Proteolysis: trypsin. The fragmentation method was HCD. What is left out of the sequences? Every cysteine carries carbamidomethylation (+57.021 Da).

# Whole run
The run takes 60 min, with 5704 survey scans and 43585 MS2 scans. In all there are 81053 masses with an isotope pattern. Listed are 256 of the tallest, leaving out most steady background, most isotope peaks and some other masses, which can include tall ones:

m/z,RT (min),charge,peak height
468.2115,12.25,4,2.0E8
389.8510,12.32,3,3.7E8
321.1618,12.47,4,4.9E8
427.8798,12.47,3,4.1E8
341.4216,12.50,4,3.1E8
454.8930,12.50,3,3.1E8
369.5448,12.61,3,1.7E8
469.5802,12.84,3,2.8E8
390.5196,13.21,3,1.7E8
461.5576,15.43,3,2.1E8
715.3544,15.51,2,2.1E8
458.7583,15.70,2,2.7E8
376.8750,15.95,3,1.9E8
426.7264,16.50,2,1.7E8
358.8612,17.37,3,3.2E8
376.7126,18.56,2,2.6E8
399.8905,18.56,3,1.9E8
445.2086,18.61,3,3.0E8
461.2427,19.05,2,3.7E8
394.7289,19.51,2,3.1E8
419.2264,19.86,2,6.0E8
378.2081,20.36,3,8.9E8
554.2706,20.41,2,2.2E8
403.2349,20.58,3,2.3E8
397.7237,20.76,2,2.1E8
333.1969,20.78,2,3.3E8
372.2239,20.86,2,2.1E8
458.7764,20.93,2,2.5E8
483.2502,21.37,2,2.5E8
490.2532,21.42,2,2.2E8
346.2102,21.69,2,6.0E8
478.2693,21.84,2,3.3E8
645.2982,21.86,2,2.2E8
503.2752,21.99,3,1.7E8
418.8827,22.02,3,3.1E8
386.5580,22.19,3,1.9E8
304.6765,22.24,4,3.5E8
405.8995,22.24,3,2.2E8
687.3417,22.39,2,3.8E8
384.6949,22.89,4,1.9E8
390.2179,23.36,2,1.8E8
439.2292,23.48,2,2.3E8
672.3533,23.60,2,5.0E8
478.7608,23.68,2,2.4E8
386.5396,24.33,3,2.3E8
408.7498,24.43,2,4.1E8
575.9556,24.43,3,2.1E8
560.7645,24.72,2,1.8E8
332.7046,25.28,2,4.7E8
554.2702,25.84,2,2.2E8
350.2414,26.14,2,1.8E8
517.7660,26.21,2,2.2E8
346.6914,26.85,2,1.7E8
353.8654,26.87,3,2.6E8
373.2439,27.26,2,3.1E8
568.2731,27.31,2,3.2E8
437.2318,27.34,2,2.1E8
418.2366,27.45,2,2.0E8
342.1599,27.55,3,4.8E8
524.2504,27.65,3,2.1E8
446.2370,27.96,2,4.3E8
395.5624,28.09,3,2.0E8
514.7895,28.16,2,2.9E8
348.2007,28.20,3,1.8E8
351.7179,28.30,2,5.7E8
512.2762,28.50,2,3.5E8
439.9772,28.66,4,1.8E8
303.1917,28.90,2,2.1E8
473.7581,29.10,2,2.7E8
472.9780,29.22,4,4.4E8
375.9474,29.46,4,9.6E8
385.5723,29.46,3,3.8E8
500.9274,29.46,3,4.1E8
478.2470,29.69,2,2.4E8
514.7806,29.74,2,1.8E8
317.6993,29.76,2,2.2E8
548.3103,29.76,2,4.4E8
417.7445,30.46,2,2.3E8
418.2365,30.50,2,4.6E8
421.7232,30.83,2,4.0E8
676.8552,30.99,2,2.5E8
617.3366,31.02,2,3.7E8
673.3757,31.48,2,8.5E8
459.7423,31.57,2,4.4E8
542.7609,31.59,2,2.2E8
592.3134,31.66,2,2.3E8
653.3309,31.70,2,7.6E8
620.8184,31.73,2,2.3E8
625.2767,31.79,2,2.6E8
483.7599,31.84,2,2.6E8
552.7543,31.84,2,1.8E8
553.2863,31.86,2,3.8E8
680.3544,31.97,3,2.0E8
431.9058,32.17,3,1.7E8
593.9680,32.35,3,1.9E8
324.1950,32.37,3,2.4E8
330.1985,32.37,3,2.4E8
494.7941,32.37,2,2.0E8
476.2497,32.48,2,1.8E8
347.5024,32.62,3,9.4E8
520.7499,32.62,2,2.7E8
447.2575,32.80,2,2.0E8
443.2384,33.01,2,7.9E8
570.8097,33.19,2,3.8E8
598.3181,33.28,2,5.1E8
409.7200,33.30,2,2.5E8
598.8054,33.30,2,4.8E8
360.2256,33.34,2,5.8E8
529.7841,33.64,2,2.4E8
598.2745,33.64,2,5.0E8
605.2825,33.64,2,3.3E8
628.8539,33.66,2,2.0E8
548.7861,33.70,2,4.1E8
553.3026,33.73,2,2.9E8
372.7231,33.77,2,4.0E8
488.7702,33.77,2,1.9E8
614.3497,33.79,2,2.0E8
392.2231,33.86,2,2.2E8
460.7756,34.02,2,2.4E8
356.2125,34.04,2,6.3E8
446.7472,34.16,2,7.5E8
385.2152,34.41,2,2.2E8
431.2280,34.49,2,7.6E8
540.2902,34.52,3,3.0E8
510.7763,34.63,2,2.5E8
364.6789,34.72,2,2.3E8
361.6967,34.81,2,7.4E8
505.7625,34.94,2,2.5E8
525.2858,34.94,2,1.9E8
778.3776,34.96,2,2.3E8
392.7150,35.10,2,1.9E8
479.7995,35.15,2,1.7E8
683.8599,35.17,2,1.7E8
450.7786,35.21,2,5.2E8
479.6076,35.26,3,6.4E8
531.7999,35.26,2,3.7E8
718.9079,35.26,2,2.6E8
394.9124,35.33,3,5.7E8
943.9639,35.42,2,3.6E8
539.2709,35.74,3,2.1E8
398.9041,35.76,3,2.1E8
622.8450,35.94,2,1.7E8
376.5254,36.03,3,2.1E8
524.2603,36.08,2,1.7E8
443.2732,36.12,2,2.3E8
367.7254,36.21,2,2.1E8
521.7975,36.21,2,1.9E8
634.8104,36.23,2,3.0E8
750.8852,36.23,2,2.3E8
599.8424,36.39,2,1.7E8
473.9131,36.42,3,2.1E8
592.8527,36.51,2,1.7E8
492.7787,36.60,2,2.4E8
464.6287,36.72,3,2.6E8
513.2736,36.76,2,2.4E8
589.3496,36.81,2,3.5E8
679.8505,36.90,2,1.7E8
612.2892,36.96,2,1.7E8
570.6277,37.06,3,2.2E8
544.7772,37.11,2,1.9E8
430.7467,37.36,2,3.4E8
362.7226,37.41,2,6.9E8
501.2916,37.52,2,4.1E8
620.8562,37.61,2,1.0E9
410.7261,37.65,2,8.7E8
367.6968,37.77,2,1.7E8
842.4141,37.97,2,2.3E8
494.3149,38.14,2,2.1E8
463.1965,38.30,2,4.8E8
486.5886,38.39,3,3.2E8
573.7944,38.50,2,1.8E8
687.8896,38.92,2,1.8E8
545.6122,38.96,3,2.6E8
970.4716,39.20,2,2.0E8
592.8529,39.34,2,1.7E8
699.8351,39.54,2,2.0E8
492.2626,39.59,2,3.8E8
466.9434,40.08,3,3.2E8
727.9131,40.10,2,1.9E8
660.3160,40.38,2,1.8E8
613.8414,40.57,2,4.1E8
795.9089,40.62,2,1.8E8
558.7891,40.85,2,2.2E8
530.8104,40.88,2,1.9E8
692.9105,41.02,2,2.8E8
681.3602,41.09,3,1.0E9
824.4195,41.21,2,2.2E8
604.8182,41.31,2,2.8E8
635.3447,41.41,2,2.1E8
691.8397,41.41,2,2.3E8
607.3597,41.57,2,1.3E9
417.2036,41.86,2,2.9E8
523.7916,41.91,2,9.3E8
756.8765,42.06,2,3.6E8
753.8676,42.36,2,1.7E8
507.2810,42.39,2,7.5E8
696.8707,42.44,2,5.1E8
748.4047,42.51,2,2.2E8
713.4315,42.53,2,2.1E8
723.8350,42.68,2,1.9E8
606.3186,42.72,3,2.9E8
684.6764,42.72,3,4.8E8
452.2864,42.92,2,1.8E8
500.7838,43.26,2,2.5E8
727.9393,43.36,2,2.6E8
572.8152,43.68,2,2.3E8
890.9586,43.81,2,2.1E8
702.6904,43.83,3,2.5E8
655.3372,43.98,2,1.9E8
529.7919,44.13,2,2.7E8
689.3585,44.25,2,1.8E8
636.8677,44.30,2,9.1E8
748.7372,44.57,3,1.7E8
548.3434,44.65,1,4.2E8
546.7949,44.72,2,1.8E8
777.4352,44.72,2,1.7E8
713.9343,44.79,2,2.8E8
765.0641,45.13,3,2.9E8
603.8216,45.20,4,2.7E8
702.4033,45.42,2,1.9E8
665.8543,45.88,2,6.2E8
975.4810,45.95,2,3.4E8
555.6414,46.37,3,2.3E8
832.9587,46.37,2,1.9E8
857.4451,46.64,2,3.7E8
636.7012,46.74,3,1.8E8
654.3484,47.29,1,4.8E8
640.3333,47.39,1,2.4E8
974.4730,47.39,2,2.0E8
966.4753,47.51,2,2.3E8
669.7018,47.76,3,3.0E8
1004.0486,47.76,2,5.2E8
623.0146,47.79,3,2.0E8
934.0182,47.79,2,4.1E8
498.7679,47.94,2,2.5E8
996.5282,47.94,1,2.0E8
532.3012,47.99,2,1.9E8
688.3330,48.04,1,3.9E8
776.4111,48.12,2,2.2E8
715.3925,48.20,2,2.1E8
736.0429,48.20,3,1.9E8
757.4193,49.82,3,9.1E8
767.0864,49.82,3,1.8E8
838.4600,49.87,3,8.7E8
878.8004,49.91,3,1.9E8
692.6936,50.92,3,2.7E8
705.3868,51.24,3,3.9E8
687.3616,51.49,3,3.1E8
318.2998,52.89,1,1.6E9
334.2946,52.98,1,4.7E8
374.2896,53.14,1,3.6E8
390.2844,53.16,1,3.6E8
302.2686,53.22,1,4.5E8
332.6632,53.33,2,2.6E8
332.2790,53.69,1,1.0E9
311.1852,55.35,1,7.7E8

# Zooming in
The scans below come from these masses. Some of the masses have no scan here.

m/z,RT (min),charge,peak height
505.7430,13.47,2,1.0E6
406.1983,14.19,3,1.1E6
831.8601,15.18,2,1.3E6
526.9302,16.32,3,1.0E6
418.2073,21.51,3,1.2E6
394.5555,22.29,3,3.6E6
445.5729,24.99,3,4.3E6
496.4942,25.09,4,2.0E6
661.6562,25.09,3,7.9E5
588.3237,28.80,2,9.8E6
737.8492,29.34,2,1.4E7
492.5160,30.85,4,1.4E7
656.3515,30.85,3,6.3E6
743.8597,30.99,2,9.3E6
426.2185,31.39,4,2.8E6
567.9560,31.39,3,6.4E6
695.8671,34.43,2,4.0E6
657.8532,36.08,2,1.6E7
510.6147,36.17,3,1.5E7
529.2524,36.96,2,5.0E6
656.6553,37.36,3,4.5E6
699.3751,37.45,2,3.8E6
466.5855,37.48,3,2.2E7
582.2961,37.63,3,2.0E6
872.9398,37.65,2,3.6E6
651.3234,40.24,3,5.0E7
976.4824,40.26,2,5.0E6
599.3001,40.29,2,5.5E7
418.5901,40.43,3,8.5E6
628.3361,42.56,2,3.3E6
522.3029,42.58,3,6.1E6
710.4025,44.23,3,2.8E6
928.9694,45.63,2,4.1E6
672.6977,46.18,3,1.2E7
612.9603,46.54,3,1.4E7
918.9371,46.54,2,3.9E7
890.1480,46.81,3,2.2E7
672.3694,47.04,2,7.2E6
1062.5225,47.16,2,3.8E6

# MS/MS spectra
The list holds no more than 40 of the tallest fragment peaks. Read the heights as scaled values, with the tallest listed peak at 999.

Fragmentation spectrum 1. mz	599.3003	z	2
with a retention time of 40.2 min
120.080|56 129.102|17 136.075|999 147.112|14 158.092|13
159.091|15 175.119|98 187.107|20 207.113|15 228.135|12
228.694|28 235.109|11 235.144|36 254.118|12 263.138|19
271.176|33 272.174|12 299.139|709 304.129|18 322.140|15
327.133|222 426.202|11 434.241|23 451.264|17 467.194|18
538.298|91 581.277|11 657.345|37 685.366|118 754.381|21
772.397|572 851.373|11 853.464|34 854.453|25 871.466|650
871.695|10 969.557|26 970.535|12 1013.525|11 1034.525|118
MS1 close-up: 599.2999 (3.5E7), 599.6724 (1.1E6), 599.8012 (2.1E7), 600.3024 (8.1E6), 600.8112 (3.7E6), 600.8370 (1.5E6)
Proposed peptides:
1. YYVSFSYLR	almost certain, 99%
Assignments:
* 136.075 = imm(Y)
* 299.139 = a2
* 871.466 = y7
* 772.397 = y6
* 327.133 = b2
* 685.366 = y5
* 1034.525 = y8
* 175.119 = y1
* 538.298 = y4
* 120.080 = imm(F)
* 235.144 = YV-CO internal
* 271.176 = y2-NH3
* 434.241 = y3-NH3
* 754.381 = y6-H2O
* 187.107 = VS internal
* 263.138 = YV internal
* 304.129 = SFS-H2O internal
* 451.264 = y3
* 207.113 = SF-CO internal
* 322.140 = SFS internal
* 158.092 = y1-NH3
* 426.202 = b3
* 235.109 = SF internal

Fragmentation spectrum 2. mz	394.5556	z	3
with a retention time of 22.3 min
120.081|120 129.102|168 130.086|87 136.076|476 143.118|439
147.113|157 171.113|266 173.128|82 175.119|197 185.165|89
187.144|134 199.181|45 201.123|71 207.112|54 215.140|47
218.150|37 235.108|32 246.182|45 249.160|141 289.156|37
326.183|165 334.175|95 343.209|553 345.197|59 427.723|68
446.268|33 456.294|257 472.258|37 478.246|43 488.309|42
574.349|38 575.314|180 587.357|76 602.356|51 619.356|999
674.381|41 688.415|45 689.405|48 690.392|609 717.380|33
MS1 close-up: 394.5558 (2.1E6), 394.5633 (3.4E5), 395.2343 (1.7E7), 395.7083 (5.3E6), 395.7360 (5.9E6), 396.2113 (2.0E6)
Proposed peptides:
1. IITHDGVDLAK	highly likely, 90%
Assignments:
* 129.102 = y1-H2O
* 147.113 = y1
* 130.086 = y1-NH3
* 201.123 = y2-NH3
* 427.723 = y8^2
* 602.356 = y6
* 199.181 = a2
* 478.246 = y9^2
* 218.150 = y2
* 717.380 = y7

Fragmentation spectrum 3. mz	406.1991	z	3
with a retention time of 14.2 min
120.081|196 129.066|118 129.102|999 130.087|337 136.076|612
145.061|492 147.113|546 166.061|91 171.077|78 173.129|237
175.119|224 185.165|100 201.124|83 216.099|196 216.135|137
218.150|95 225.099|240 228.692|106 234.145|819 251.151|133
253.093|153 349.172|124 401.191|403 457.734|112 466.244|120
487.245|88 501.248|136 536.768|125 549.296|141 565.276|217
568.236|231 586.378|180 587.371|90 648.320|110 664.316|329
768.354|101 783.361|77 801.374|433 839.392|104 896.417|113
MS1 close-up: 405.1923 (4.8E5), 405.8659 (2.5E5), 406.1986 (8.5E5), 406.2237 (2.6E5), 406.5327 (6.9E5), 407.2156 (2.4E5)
Proposed peptides:
1. SGASIHDSIDSK	almost certain, 99%
Assignments:
* 129.102 = y1-H2O
* 234.145 = y2
* 147.113 = y1
* 145.061 = b2
* 801.374 = y7
* 401.191 = y7^2
* 130.087 = y1-NH3
* 664.316 = y6
* 225.099 = HD-CO internal
* 173.129 = SI-CO internal
* 565.276 = y11^2
* 216.099 = b3
* 253.093 = HD internal
* 216.135 = y2-H2O
* 501.248 = y9^2
* 251.151 = IH internal
* 536.768 = y10^2
* 349.172 = y3
* 129.066 = GA internal
* 457.734 = y8^2
* 201.124 = SI internal
* 783.361 = y7-H2O

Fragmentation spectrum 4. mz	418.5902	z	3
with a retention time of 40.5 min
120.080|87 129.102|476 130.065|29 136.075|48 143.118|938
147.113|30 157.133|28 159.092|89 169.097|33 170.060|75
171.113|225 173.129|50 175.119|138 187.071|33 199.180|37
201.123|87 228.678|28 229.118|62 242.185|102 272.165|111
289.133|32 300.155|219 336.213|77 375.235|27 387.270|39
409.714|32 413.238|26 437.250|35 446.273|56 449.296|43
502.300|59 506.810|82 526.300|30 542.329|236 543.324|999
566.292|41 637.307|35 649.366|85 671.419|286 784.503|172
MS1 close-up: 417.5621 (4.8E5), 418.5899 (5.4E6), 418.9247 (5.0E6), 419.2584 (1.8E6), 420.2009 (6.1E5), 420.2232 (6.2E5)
Proposed peptides:
1. GLADILKPALSR	almost certain, 99%
Assignments:
* 543.324 = y5
* 143.118 = a2
* 671.419 = y6
* 542.329 = y10^2
* 171.113 = b2
* 300.155 = LAD internal
* 784.503 = y7
* 175.119 = y1
* 272.165 = y5^2
* 242.185 = LK internal
* 201.123 = LS internal
* 506.810 = y9^2
* 336.213 = y6^2
* 229.118 = DI internal
* 446.273 = y4
* 173.129 = LS-CO internal
* 449.296 = y8^2
* 169.097 = PA internal
* 187.071 = AD internal
* 526.300 = y5-NH3
* 375.235 = y3
* 413.238 = LADI internal

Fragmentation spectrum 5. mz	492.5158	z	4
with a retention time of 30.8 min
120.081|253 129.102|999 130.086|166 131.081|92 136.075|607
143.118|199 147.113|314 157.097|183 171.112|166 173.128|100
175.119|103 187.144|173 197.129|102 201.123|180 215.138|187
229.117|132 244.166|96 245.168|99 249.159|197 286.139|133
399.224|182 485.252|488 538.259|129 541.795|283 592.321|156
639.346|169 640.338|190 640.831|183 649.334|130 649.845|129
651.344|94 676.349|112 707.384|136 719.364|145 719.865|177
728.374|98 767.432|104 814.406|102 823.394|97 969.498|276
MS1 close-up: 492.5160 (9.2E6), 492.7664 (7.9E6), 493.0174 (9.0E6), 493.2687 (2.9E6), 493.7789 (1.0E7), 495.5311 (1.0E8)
Proposed peptides:
1. LGVELSANTLSDKYNSKK	almost certain, 99%
Assignments:
* 129.102 = y1-H2O
* 136.075 = imm(Y)
* 485.252 = y8^2
* 147.113 = y1
* 541.795 = y9^2
* 969.498 = y8
* 143.118 = a2
* 640.338 = y11-H2O^2
* 215.138 = TL internal
* 157.097 = GV internal
* 640.831 = y11-NH3^2
* 399.224 = b4
* 201.123 = LS internal
* 719.865 = y13-NH3^2
* 187.144 = TL-CO internal
* 639.346 = y5
* 130.086 = y1-NH3
* 171.112 = b2
* 592.321 = y10^2
* 719.364 = y13-H2O^2
* 286.139 = GVE internal
* 229.117 = VE internal
* 649.334 = y11^2
* 676.349 = y12-NH3^2
* 767.432 = y6
* 197.129 = TL-H2O internal
* 173.128 = LS-CO internal
* 728.374 = y13^2

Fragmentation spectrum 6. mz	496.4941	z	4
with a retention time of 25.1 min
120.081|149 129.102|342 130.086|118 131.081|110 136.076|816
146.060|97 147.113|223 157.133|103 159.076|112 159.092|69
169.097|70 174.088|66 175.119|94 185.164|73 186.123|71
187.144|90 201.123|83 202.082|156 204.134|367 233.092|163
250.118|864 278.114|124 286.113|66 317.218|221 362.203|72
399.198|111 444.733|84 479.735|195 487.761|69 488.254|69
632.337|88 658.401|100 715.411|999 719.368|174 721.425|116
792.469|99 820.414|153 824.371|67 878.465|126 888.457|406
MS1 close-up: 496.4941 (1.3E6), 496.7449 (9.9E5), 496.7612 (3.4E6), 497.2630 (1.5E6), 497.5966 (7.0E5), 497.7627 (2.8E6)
Proposed peptides:
1. GTLAGREEWYTSEEARK	highly likely, 90%
Assignments:
* 136.076 = imm(Y)
* 129.102 = y1-H2O
* 147.113 = y1
* 719.368 = y6
* 820.414 = y7
* 130.086 = y1-NH3
* 159.076 = b2
* 131.081 = a2
* 632.337 = y5
* 159.092 = imm(W)

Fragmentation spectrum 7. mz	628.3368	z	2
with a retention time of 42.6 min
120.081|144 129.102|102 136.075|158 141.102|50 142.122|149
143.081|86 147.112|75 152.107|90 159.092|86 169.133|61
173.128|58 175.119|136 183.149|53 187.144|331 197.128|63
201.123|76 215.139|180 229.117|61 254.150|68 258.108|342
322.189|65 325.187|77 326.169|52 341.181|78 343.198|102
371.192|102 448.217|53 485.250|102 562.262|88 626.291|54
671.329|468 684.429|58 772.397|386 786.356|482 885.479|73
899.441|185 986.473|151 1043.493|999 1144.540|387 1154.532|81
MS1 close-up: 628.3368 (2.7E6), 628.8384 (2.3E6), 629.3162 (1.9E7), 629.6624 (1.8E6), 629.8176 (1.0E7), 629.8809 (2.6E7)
Proposed peptides:
1. AADLLPINWDK	almost certain, 99%
Assignments:
* 772.397 = y6
* 258.108 = b3
* 343.198 = a4
* 129.102 = y1-H2O
* 371.192 = b4
* 562.262 = y4
* 159.092 = imm(W)
* 143.081 = b2
* 325.187 = PIN internal
* 147.112 = y1
* 885.479 = y7
* 626.291 = PINWD internal
* 448.217 = y3

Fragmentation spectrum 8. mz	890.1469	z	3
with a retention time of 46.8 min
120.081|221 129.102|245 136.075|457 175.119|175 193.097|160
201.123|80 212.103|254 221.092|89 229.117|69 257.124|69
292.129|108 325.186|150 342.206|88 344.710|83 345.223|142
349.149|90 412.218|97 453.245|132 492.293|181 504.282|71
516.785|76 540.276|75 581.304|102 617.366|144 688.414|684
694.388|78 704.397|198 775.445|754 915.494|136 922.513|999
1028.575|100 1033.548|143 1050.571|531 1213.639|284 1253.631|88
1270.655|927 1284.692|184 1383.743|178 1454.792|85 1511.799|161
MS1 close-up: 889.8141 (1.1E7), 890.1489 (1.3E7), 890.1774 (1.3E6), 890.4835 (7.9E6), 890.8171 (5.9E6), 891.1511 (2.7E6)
Proposed peptides:
1. FKDLLSPNIQGAIGYQFSPVFGLR with an M+1 precursor	almost certain, 99%
Assignments:
* 922.513 = y8
* 1270.655 = y11
* 775.445 = y7
* 688.414 = y6
* 1050.571 = y9
* 136.075 = imm(Y)
* 212.103 = PN internal
* 120.081 = imm(F)
* 704.397 = b6
* 1284.692 = b12
* 492.293 = y4
* 1383.743 = y12
* 175.119 = y1
* 1511.799 = y14
* 193.097 = GY-CO internal
* 325.186 = PNI internal
* 617.366 = b5
* 1033.548 = y9-NH3
* 345.223 = y3
* 915.494 = b8
* 453.245 = y8-NH3^2
* 292.129 = YQ internal
* 581.304 = PNIQGA internal
* 1028.575 = b9
* 412.218 = LSPN internal
* 349.149 = GYQ internal
* 221.092 = GY internal
* 1253.631 = y11-NH3
* 1454.792 = b14
* 344.710 = y6^2
* 201.123 = LS internal
* 516.785 = y9-H2O^2
* 504.282 = b4
* 257.124 = QGA internal
* 229.117 = DL internal

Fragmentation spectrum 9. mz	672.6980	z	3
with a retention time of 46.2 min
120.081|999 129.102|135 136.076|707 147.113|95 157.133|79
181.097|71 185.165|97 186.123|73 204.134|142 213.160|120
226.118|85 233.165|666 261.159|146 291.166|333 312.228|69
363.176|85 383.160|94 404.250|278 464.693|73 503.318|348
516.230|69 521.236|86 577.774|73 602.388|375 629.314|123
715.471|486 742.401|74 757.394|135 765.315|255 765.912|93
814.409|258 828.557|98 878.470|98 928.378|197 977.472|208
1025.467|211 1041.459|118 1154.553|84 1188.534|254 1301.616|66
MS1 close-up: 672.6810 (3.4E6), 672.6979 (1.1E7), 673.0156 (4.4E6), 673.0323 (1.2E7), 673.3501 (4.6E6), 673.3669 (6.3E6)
Proposed peptides:
1. FLPQHTDADYILVVLSGK	almost certain, 99%
Assignments:
* 120.081 = imm(F)
* 136.076 = imm(Y)
* 233.165 = a2
* 715.471 = y7
* 602.388 = y6
* 503.318 = y5
* 291.166 = y3
* 404.250 = y4
* 1188.534 = b10
* 1025.467 = b9
* 261.159 = b2
* 204.134 = y2
* 129.102 = y1-H2O
* 757.394 = b13^2
* 213.160 = LV internal
* 828.557 = y8
* 878.470 = y16^2
* 185.165 = LV-CO internal
* 147.113 = y1
* 765.912 = y14^2
* 226.118 = PQ internal
* 363.176 = PQH internal
* 186.123 = y2-H2O
* 312.228 = LVV internal
* 1301.616 = b11

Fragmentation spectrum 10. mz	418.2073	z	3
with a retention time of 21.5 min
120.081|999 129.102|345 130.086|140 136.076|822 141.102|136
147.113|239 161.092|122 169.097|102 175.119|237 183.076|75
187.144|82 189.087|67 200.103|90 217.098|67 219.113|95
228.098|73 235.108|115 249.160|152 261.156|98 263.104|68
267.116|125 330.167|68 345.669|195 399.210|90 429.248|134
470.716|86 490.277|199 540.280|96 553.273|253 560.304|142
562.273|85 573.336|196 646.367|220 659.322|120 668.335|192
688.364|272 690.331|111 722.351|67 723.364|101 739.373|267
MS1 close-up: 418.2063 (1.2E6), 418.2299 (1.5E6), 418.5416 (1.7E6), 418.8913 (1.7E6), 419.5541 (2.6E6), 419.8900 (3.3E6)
Proposed peptides:
1. AQISYHGSFSR	almost certain, 99%
Assignments:
* 120.081 = imm(F)
* 136.076 = imm(Y)
* 553.273 = y5
* 175.119 = y1
* 345.669 = y6^2
* 235.108 = SF internal
* 690.331 = y6
* 200.103 = b2
* 470.716 = y8^2
* 183.076 = b2-NH3
* 217.098 = SF-H2O internal

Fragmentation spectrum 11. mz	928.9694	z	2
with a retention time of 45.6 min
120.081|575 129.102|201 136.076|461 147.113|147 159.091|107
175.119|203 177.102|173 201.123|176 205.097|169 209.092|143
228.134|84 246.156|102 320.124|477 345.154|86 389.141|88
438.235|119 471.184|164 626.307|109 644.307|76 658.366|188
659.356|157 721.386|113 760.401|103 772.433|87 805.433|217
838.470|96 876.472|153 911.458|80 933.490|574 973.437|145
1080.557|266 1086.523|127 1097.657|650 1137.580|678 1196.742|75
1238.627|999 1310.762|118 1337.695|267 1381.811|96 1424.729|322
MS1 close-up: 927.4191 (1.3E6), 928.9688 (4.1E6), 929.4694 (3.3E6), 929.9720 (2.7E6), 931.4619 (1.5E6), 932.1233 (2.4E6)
Proposed peptides:
1. GFDLSVTGFGAFGQQVAR	almost certain, 99%
Assignments:
* 1238.627 = y12
* 1137.580 = y11
* 120.081 = imm(F)
* 933.490 = y9
* 320.124 = b3
* 1424.729 = y14
* 1337.695 = y13
* 1080.557 = y10
* 805.433 = y7
* 175.119 = y1
* 658.366 = y6
* 201.123 = LS internal
* 177.102 = a2
* 205.097 = b2
* 876.472 = y8
* 760.401 = y15-H2O^2
* 246.156 = y2
* 228.134 = QV internal

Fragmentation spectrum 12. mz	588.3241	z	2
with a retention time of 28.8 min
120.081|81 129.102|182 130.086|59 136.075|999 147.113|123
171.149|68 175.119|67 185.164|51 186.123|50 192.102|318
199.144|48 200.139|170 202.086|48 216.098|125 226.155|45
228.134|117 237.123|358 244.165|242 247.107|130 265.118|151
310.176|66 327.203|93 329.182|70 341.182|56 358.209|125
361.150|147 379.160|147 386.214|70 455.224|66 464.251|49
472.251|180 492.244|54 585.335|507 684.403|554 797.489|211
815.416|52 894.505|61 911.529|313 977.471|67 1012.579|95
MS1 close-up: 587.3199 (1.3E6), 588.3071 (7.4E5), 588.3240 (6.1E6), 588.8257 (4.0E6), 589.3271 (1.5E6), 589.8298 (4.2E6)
Proposed peptides:
1. YTNLVLNNPK	almost certain, 99%
Assignments:
* 136.075 = imm(Y)
* 684.403 = y6
* 585.335 = y5
* 237.123 = a2
* 911.529 = y8
* 244.165 = y2
* 797.489 = y7
* 129.102 = y1-H2O
* 472.251 = y4
* 200.139 = NL-CO internal
* 265.118 = b2
* 379.160 = b3
* 361.150 = b3-H2O
* 247.107 = b2-H2O
* 358.209 = y3
* 216.098 = TN internal
* 147.113 = y1
* 228.134 = NL internal
* 1012.579 = y9
* 327.203 = NLV internal
* 329.182 = TNL internal
* 455.224 = y4-NH3
* 894.505 = y8-NH3
* 130.086 = y1-NH3
* 341.182 = y3-NH3
* 492.244 = b4
* 464.251 = a4
* 226.155 = y2-H2O

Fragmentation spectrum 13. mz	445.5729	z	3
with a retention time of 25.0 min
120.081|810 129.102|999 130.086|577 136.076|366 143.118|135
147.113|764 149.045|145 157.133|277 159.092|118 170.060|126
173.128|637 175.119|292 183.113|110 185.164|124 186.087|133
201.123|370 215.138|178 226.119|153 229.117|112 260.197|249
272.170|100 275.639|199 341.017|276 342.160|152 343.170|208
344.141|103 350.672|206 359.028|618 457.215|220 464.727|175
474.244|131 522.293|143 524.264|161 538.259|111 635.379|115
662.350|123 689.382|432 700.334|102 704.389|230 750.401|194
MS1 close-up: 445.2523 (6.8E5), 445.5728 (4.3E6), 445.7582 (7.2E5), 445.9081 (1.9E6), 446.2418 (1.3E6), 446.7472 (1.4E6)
Proposed peptides:
1. RGENKDLDFIK	almost certain, 99%
Assignments:
* 129.102 = y1-H2O
* 120.081 = imm(F)
* 147.113 = y1
* 130.086 = y1-NH3
* 260.197 = y2
* 457.215 = b4
* 343.170 = b3
* 350.672 = b6^2
* 750.401 = y6
* 464.727 = b8^2
* 342.160 = b6-NH3^2
* 522.293 = y4
* 635.379 = y5
* 538.259 = b9^2
* 700.334 = b6

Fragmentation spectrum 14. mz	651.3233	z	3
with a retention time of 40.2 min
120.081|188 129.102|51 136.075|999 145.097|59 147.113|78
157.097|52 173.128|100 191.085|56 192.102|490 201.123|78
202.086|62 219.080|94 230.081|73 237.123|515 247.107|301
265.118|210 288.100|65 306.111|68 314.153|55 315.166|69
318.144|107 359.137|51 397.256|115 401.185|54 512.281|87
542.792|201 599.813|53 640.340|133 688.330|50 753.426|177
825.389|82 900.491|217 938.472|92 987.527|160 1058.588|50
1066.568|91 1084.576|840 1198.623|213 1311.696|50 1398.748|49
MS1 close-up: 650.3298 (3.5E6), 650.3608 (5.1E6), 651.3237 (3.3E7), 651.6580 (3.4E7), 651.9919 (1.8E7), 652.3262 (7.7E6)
Proposed peptides:
1. YTASMSLNPSFLQDHLK	almost certain, 99%
Assignments:
* 136.075 = imm(Y)
* 1084.576 = y9
* 237.123 = a2
* 247.107 = b2-H2O
* 900.491 = y7
* 1198.623 = y10
* 265.118 = b2
* 542.792 = y9^2
* 120.081 = imm(F)
* 753.426 = y6
* 987.527 = y8
* 640.340 = y5
* 397.256 = y3
* 318.144 = b3-H2O
* 173.128 = SL-CO internal
* 219.080 = SM internal
* 1066.568 = y9-H2O
* 512.281 = y4
* 147.113 = y1
* 201.123 = SL internal
* 315.166 = SLN internal
* 306.111 = SMS internal
* 288.100 = SMS-H2O internal
* 191.085 = SM-CO internal
* 599.813 = y10^2
* 129.102 = y1-H2O
* 688.330 = PSFLQD internal
* 1311.696 = y11
* 1398.748 = y12

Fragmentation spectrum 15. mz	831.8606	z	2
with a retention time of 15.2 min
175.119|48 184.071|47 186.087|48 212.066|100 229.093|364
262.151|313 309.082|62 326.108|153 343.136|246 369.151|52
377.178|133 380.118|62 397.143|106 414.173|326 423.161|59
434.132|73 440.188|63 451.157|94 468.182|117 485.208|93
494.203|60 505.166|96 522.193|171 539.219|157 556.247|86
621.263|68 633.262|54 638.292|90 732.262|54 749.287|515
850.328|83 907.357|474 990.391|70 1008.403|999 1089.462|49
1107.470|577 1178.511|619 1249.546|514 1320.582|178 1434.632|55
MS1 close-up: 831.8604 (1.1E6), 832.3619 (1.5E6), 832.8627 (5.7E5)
Proposed peptides:
1. NNNAAAVTGTPCDDSR	almost certain, 99%
Assignments:
* 1008.403 = y9
* 1178.511 = y11
* 1107.470 = y10
* 749.287 = y6
* 1249.546 = y12
* 907.357 = y8
* 229.093 = b2
* 414.173 = b4
* 262.151 = y2
* 343.136 = b3
* 1320.582 = y13
* 539.219 = b6-NH3
* 326.108 = b3-NH3
* 377.178 = y3
* 468.182 = b5-NH3
* 397.143 = b4-NH3
* 212.066 = b2-NH3
* 485.208 = b5
* 638.292 = b7-NH3
* 556.247 = b6
* 850.328 = y7
* 990.391 = y9-H2O
* 1434.632 = y14
* 732.262 = y6-NH3
* 1089.462 = y10-H2O
* 175.119 = y1
* 186.087 = NA internal

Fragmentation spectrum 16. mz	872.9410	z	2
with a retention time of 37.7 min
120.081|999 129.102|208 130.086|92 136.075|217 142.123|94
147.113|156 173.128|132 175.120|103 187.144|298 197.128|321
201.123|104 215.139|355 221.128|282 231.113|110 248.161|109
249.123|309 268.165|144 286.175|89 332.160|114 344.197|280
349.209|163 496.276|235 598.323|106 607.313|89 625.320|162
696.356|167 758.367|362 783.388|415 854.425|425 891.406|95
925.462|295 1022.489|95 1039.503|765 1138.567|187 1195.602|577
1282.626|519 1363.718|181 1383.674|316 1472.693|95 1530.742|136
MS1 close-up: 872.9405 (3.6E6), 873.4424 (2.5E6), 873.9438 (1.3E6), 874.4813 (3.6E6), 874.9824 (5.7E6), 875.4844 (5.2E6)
Proposed peptides:
1. ITFTSGVNAASAEFTTK	almost certain, 99%
Assignments:
* 120.081 = imm(F)
* 1039.503 = y10
* 1195.602 = y12
* 1282.626 = y13
* 854.425 = y8
* 783.388 = y7
* 215.139 = b2
* 197.128 = b2-H2O
* 1383.674 = y14
* 249.123 = TF internal
* 187.144 = a2
* 925.462 = y9
* 221.128 = TF-CO internal
* 344.197 = b3-H2O
* 496.276 = y4
* 129.102 = y1-H2O
* 1138.567 = y11
* 696.356 = y6
* 349.209 = y3
* 625.320 = y5
* 147.113 = y1
* 1530.742 = y15
* 231.113 = TF-H2O internal
* 248.161 = y2
* 130.086 = y1-NH3
* 607.313 = b6

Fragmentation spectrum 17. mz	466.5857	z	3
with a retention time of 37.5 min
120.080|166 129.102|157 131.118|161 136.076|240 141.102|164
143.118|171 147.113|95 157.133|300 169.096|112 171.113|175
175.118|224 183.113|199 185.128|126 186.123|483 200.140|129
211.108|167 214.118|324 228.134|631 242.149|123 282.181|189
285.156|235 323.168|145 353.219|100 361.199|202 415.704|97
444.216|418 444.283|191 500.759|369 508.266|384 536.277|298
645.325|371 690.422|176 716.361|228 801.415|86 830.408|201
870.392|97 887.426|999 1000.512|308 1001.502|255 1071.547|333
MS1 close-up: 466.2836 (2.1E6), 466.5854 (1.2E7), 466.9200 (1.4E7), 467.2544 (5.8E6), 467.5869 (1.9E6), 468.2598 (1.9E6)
Proposed peptides:
1. INVALGNAHFWR	almost certain, 99%
Assignments:
* 887.426 = y7
* 228.134 = b2
* 186.123 = NV-CO internal
* 444.216 = y7^2
* 508.266 = y3
* 645.325 = y4
* 500.759 = y8^2
* 1071.547 = y9
* 214.118 = NV internal
* 1000.512 = y8
* 157.133 = AL-CO internal
* 536.277 = y9^2
* 285.156 = NVA internal
* 716.361 = y5
* 175.118 = y1
* 361.199 = y2
* 830.408 = y6
* 171.113 = VA internal
* 143.118 = VA-CO internal
* 211.108 = b2-NH3
* 120.080 = imm(F)
* 323.168 = y4^2
* 200.140 = a2
* 185.128 = AL internal
* 242.149 = ALG internal
* 415.704 = y6^2
* 870.392 = y7-NH3

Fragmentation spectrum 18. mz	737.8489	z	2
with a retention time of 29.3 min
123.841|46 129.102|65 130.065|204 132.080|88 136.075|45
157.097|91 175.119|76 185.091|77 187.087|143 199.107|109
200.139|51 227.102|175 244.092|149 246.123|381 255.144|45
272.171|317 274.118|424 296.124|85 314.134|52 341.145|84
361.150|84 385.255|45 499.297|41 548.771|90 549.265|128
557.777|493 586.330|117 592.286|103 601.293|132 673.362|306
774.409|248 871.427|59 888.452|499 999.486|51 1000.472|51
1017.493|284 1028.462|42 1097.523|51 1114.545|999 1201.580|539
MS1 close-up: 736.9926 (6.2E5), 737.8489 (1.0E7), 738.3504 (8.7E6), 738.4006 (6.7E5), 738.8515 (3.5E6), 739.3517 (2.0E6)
Proposed peptides:
1. SWSPENTSSNIPR	almost certain, 99%
Assignments:
* 1114.545 = y10
* 1201.580 = y11
* 888.452 = y8
* 557.777 = y10^2
* 274.118 = b2
* 246.123 = a2
* 272.171 = y2
* 673.362 = y6
* 1017.493 = y9
* 774.409 = y7
* 227.102 = PE internal
* 244.092 = EN internal
* 601.293 = y11^2
* 549.265 = y10-NH3^2
* 586.330 = y5
* 199.107 = PE-CO internal
* 592.286 = y11-H2O^2
* 157.097 = SP-CO internal
* 548.771 = y10-H2O^2
* 296.124 = SPE-H2O internal
* 341.145 = PEN internal
* 361.150 = b3
* 185.091 = SP internal
* 175.119 = y1
* 871.427 = y8-NH3
* 314.134 = SPE internal
* 1097.523 = y10-NH3
* 999.486 = y9-H2O
* 1000.472 = y9-NH3
* 385.255 = y3
* 255.144 = y2-NH3
* 499.297 = y4

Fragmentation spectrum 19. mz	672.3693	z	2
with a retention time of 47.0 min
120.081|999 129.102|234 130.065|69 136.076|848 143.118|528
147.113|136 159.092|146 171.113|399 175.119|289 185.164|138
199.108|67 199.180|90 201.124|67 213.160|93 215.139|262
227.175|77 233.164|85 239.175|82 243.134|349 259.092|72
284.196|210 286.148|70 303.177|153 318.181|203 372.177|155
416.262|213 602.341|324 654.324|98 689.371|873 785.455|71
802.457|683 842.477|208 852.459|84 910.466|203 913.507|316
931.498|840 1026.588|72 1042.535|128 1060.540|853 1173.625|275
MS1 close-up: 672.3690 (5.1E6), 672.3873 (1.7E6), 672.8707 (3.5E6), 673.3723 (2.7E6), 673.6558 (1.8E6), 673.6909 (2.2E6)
Proposed peptides:
1. GLLEELSWLQR	almost certain, 99%
Assignments:
* 689.371 = y5
* 1060.540 = y8
* 931.498 = y7
* 802.457 = y6
* 143.118 = a2
* 171.113 = b2
* 243.134 = LE internal
* 602.341 = y4
* 175.119 = y1
* 1173.625 = y9
* 215.139 = LE-CO internal
* 416.262 = y3
* 284.196 = b3
* 910.466 = b8-H2O
* 372.177 = LEE internal
* 303.177 = y2
* 159.092 = imm(W)
* 1042.535 = y8-H2O
* 199.180 = LL-CO internal
* 227.175 = LL internal
* 259.092 = EE internal
* 286.148 = y2-NH3
* 201.124 = LS internal

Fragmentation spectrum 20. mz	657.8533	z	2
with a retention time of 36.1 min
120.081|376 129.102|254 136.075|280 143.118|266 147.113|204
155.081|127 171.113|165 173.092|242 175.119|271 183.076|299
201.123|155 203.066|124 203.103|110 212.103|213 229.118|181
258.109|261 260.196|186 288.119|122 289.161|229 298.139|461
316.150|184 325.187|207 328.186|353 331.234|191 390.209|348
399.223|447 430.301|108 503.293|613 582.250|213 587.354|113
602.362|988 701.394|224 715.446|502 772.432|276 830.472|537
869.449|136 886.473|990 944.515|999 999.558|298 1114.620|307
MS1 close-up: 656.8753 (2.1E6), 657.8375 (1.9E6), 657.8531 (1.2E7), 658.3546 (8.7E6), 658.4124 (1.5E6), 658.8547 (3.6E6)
Proposed peptides:
1. DSLINANGLIER	about even, 50%
2. DSLINANGIIER	about even, 50%
Assignments for the leading candidate:
* 886.473 = y8
* 298.139 = b3-H2O
* 999.558 = y9
* 772.432 = y7
* 175.119 = y1
* 701.394 = y6
* 316.150 = b3
* 869.449 = y8-NH3
* 203.066 = b2
* 587.354 = y5

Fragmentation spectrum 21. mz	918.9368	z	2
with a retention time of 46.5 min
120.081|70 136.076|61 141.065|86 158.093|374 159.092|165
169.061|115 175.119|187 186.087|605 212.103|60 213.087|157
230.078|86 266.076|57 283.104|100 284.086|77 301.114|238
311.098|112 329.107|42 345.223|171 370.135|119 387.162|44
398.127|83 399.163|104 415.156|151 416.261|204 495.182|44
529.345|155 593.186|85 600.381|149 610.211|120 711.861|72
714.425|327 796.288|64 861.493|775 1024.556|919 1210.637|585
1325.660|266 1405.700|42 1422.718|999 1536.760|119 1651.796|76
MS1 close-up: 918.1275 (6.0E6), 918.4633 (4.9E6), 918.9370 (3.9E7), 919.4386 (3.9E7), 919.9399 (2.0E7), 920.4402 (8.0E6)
Proposed peptides:
1. NADNPDWYFNALAGLR	almost certain, 99%
Assignments:
* 1422.718 = y12
* 1024.556 = y9
* 861.493 = y8
* 186.087 = b2
* 1210.637 = y10
* 158.093 = a2
* 714.425 = y7
* 1325.660 = y11
* 301.114 = b3
* 416.261 = y4
* 175.119 = y1
* 345.223 = y3
* 159.092 = imm(W)
* 213.087 = PD internal
* 529.345 = y5
* 415.156 = b4
* 600.381 = y6
* 610.211 = b6-NH3
* 1536.760 = y13
* 169.061 = b2-NH3
* 399.163 = PDW internal
* 283.104 = b3-H2O
* 230.078 = DN internal
* 398.127 = b4-NH3
* 284.086 = b3-NH3
* 1651.796 = y14
* 711.861 = y12^2
* 120.081 = imm(F)
* 796.288 = b7-NH3
* 136.076 = imm(Y)
* 212.103 = NP internal
* 495.182 = b5-NH3
* 387.162 = a4
* 1405.700 = y12-NH3

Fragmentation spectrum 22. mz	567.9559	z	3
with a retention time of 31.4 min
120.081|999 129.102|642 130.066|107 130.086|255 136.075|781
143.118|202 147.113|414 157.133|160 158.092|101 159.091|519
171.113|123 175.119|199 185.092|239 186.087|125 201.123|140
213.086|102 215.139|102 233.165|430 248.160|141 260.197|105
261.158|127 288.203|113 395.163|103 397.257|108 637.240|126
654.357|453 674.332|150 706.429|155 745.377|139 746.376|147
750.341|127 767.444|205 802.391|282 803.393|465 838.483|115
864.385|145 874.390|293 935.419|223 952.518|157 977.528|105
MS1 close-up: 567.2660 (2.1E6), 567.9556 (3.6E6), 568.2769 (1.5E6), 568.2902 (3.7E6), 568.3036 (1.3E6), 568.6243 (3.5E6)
Proposed peptides:
1. DPTGHEINALEQHIK	almost certain, 99%
Assignments:
* 129.102 = y1-H2O
* 654.357 = y5
* 147.113 = y1
* 130.086 = y1-NH3
* 185.092 = a2
* 935.419 = b9
* 767.444 = y6
* 952.518 = y8
* 864.385 = b8
* 750.341 = b7
* 838.483 = y7
* 397.257 = y3
* 260.197 = y2
* 213.086 = b2

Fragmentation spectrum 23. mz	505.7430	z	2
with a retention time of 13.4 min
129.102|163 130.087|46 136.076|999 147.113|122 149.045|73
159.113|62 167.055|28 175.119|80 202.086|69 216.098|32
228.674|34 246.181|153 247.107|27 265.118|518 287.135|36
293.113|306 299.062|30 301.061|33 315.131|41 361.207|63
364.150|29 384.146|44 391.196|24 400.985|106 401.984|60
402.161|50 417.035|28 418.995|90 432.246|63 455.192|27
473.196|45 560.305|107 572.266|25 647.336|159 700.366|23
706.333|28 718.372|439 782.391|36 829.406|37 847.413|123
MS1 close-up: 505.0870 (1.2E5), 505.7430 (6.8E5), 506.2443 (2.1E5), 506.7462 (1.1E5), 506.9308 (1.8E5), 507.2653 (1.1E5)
Proposed peptides:
1. YEASGAADVK	almost certain, 99%
Assignments:
* 136.076 = imm(Y)
* 265.118 = a2
* 718.372 = y8
* 293.113 = b2
* 129.102 = y1-H2O
* 647.336 = y7
* 246.181 = y2
* 847.413 = y9
* 147.113 = y1
* 560.305 = y6
* 432.246 = y4
* 361.207 = y3
* 130.087 = y1-NH3
* 315.131 = GAAD internal
* 829.406 = y9-H2O
* 287.135 = ASGA internal
* 216.098 = ASG internal
* 364.150 = b3
* 700.366 = y8-H2O

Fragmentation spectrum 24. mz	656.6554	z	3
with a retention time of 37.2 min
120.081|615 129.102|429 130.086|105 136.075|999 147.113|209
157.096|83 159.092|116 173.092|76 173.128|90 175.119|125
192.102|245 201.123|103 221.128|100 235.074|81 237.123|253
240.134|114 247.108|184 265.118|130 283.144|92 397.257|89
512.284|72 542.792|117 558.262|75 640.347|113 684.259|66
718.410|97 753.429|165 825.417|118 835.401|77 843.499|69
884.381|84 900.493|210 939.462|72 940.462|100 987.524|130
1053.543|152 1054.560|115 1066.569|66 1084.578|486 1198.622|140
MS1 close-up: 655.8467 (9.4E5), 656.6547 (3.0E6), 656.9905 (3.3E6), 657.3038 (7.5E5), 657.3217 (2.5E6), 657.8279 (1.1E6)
Compared with scan 14, the neutral mass is about 16.00 Da heavier. The peaks in common include scan 14's y4, y5, y6, y7, y8, y9, y9^2 and y10.
Proposed peptides:
1. YTASM(+15.99)SLNPSFLQDHLK	almost certain, 99%
Assignments:
* 136.075 = imm(Y)
* 120.081 = imm(F)
* 1084.578 = y9
* 129.102 = y1-H2O
* 237.123 = a2
* 900.493 = y7
* 147.113 = y1
* 247.108 = b2-H2O
* 753.429 = y6
* 1198.622 = y10
* 265.118 = b2
* 987.524 = y8
* 542.792 = y9^2
* 640.347 = y5
* 130.086 = y1-NH3
* 201.123 = SL internal
* 173.128 = SL-CO internal
* 397.257 = y3
* 884.381 = b8
* 235.074 = SM(+15.99) internal
* 173.092 = TA internal
* 512.284 = y4
* 1066.569 = y9-H2O

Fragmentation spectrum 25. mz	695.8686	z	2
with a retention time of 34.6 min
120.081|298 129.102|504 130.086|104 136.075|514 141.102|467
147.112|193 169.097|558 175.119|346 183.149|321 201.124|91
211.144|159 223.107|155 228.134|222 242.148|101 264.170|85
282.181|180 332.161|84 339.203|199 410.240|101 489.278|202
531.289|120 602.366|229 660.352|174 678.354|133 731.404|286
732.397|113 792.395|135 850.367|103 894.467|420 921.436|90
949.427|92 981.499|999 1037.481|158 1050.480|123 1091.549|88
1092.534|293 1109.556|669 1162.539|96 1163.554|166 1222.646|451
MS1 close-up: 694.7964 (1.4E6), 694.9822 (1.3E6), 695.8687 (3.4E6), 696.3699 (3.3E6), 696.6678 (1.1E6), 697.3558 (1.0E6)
Proposed peptides:
1. APLQSYELSINR	almost certain, 99%
Assignments:
* 981.499 = y8
* 1109.556 = y9
* 169.097 = b2
* 136.075 = imm(Y)
* 141.102 = a2
* 1222.646 = y10
* 894.467 = y7
* 175.119 = y1
* 183.149 = PL-CO internal
* 1092.534 = y9-NH3
* 731.404 = y6
* 602.366 = y5
* 228.134 = IN internal
* 489.278 = y4
* 339.203 = PLQ internal
* 282.181 = b3
* 660.352 = y11^2
* 211.144 = PL internal
* 410.240 = b4
* 242.148 = LQ internal
* 201.124 = LS internal
* 1091.549 = y9-H2O
* 264.170 = b3-H2O

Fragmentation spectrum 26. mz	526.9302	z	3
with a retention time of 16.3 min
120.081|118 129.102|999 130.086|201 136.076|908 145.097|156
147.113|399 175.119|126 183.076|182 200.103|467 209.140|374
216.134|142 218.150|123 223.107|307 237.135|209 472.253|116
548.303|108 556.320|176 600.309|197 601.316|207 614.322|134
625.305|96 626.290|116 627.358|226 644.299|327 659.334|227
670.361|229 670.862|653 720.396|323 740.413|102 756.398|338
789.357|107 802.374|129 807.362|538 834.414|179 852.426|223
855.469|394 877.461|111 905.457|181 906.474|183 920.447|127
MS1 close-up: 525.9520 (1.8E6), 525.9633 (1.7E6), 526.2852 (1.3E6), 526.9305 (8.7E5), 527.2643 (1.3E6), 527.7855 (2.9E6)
Proposed peptides:
1. SKLDSQIYGDHTSK	highly likely, 90%
Assignments:
* 129.102 = y1-H2O
* 136.076 = imm(Y)
* 807.362 = y7
* 147.113 = y1
* 644.299 = y6
* 659.334 = b6
* 130.086 = y1-NH3
* 216.134 = b2
* 920.447 = y8
* 472.253 = y4
* 626.290 = y6-H2O
* 789.357 = y7-H2O

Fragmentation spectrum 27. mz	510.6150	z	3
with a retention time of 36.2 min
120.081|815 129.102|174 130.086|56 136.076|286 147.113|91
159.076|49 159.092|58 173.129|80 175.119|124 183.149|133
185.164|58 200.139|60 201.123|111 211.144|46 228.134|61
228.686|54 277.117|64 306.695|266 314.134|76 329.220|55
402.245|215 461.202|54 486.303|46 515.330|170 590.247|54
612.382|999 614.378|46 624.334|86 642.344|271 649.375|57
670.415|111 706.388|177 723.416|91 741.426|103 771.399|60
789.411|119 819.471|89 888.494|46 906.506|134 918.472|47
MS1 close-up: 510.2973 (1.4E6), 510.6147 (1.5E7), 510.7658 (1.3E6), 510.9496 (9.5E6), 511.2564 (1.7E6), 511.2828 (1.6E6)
Proposed peptides:
1. KSLPSEFEPINLR	almost certain, 99%
Assignments:
* 612.382 = y5
* 120.081 = imm(F)
* 642.344 = b6
* 306.695 = y5^2
* 402.245 = y3
* 515.330 = y4
* 183.149 = LP-CO internal
* 175.119 = y1
* 789.411 = b7
* 201.123 = SL internal
* 741.426 = y6
* 723.416 = y6-H2O
* 624.334 = b6-H2O
* 173.129 = SL-CO internal
* 314.134 = PSE internal
* 277.117 = EF internal
* 228.134 = IN internal
* 771.399 = b7-H2O
* 200.139 = IN-CO internal
* 329.220 = b3
* 590.247 = PSEFE internal
* 461.202 = PSEF internal
* 888.494 = y7
* 211.144 = LP internal

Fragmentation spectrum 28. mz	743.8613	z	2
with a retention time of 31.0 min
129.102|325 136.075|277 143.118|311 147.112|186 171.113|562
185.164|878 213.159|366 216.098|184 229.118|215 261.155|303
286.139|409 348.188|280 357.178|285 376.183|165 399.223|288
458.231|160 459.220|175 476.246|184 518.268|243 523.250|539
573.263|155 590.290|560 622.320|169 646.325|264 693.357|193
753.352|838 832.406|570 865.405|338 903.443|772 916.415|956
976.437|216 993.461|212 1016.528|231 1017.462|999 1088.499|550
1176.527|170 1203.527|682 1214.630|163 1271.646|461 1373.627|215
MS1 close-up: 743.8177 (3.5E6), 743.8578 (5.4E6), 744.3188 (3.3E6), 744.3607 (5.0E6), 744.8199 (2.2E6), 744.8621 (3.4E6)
Proposed peptides:
1. LGLDATYYNQNSK	almost certain, 99%
Assignments:
* 1017.462 = y8
* 916.415 = y7
* 753.352 = y6
* 1203.527 = y10
* 171.113 = b2
* 590.290 = y5
* 1088.499 = y9
* 286.139 = GLD internal
* 129.102 = y1-H2O
* 143.118 = a2
* 399.223 = b4
* 357.178 = GLDA internal
* 348.188 = y3
* 136.075 = imm(Y)
* 229.118 = LD internal
* 1373.627 = y12
* 993.461 = b9-H2O
* 147.112 = y1
* 476.246 = y4
* 459.220 = y4-NH3
* 458.231 = y4-H2O
* 573.263 = y5-NH3

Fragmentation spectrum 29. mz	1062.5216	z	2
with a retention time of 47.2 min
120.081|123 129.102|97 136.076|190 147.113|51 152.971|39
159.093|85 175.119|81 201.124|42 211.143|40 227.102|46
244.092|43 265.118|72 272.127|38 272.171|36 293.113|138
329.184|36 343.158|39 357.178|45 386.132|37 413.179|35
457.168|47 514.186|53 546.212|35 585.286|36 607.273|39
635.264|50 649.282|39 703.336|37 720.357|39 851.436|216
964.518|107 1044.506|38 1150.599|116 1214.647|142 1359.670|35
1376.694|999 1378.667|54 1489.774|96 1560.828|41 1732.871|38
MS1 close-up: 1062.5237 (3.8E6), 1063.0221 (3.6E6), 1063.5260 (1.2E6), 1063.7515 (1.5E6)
Proposed peptides: unidentified

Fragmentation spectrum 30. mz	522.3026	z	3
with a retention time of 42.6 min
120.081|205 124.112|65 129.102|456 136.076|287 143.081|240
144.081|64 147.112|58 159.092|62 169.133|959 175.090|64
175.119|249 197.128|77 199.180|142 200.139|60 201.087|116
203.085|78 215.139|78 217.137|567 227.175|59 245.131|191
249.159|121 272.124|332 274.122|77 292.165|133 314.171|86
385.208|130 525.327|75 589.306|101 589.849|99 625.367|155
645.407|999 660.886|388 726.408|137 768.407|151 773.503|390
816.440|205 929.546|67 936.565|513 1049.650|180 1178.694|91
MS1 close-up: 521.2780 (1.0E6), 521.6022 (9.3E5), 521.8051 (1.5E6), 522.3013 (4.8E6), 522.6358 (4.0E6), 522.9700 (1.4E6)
Proposed peptides:
1. LMAAELYKPFIIR	almost certain, 99%
Assignments:
* 645.407 = y5
* 217.137 = a2
* 936.565 = y7
* 773.503 = y6
* 660.886 = y11^2
* 272.124 = AAE internal
* 136.076 = imm(Y)
* 175.119 = y1
* 143.081 = AA internal
* 120.081 = imm(F)
* 245.131 = b2
* 1049.650 = y8
* 625.367 = y10^2
* 199.180 = II-CO internal
* 726.408 = y12^2
* 292.165 = YK internal
* 385.208 = AAEL internal
* 201.087 = AE internal
* 589.849 = y9^2
* 1178.694 = y9
* 314.171 = AEL internal
* 203.085 = MA internal
* 274.122 = MAA internal
* 525.327 = y8^2
* 175.090 = MA-CO internal
* 227.175 = II internal

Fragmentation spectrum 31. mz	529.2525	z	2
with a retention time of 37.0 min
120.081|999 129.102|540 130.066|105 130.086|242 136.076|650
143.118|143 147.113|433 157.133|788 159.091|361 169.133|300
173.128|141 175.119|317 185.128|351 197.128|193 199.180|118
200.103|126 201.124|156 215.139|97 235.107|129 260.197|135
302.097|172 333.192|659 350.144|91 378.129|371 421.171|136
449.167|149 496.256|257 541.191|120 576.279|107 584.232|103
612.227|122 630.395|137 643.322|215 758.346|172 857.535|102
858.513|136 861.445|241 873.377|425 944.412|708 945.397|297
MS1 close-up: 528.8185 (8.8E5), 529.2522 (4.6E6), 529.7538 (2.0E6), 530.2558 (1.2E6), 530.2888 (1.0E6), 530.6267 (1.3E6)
Proposed peptides:
1. IADDFYWK	almost certain, 99%
Assignments:
* 120.081 = imm(F)
* 157.133 = a2
* 944.412 = y7
* 333.192 = y2
* 136.076 = imm(Y)
* 129.102 = y1-H2O
* 147.113 = y1
* 873.377 = y6
* 378.129 = DDF internal
* 159.091 = imm(W)
* 185.128 = b2
* 496.256 = y3
* 130.086 = y1-NH3
* 643.322 = y4
* 758.346 = y5
* 302.097 = ADD internal
* 449.167 = ADDF internal
* 541.191 = DDFY internal

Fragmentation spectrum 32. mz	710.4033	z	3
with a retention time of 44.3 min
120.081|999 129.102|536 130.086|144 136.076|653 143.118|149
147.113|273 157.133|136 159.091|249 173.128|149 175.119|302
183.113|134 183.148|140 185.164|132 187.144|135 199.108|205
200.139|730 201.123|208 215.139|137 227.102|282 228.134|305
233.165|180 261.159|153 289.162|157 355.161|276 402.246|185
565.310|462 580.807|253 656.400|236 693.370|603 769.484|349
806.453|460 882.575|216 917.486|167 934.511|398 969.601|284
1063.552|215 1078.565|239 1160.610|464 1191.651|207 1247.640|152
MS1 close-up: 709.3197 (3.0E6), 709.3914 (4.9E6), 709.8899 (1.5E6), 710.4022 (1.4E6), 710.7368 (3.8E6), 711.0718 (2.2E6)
Proposed peptides:
1. KLIDVSLLSPEQLQYLNR	almost certain, 99%
Assignments:
* 200.139 = LN-CO internal
* 136.076 = imm(Y)
* 693.370 = y5
* 1160.610 = y9
* 565.310 = y4
* 806.453 = y6
* 934.511 = y7
* 769.484 = b7
* 228.134 = LN internal
* 175.119 = y1
* 969.601 = b9
* 227.102 = PE internal
* 355.161 = PEQ internal
* 580.807 = y9^2
* 656.400 = b6
* 882.575 = b8
* 1063.552 = y8
* 201.123 = SL internal
* 199.108 = PE-CO internal
* 402.246 = y3
* 917.486 = y7-NH3
* 289.162 = y2
* 1247.640 = y10
* 173.128 = SL-CO internal
* 183.113 = SL-H2O internal

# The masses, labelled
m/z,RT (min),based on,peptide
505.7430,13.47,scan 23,YEASGAADVK
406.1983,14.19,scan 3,SGASIHDSIDSK
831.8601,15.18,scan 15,NNNAAAVTGTPCDDSR
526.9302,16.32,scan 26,SKLDSQIYGDHTSK
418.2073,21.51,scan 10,AQISYHGSFSR
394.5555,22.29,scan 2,IITHDGVDLAK
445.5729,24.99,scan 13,RGENKDLDFIK
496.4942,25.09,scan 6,GTLAGREEWYTSEEARK
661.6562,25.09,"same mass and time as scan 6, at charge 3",GTLAGREEWYTSEEARK
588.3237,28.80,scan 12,YTNLVLNNPK
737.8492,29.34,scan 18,SWSPENTSSNIPR
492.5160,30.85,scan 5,LGVELSANTLSDKYNSKK
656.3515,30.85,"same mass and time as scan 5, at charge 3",LGVELSANTLSDKYNSKK
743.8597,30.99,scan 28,LGLDATYYNQNSK
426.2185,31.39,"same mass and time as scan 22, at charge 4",DPTGHEINALEQHIK
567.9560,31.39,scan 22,DPTGHEINALEQHIK
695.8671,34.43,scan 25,APLQSYELSINR
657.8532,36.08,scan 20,DSLINANGLIER (I or L uncertain)
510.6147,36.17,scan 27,KSLPSEFEPINLR
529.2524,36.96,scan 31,IADDFYWK
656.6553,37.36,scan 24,YTASM(+15.99)SLNPSFLQDHLK
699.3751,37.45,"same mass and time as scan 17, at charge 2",INVALGNAHFWR
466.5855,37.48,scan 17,INVALGNAHFWR
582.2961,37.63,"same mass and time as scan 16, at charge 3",ITFTSGVNAASAEFTTK
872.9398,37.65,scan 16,ITFTSGVNAASAEFTTK
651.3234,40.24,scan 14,YTASMSLNPSFLQDHLK
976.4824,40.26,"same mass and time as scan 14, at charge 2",YTASMSLNPSFLQDHLK
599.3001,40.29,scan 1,YYVSFSYLR
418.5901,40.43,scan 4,GLADILKPALSR
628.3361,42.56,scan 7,AADLLPINWDK
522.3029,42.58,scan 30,LMAAELYKPFIIR
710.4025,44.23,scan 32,KLIDVSLLSPEQLQYLNR
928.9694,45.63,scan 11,GFDLSVTGFGAFGQQVAR
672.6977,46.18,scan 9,FLPQHTDADYILVVLSGK
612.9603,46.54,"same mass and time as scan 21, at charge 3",NADNPDWYFNALAGLR
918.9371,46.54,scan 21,NADNPDWYFNALAGLR
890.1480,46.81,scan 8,FKDLLSPNIQGAIGYQFSPVFGLR with an M+1 precursor
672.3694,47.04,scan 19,GLLEELSWLQR
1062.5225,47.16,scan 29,unknown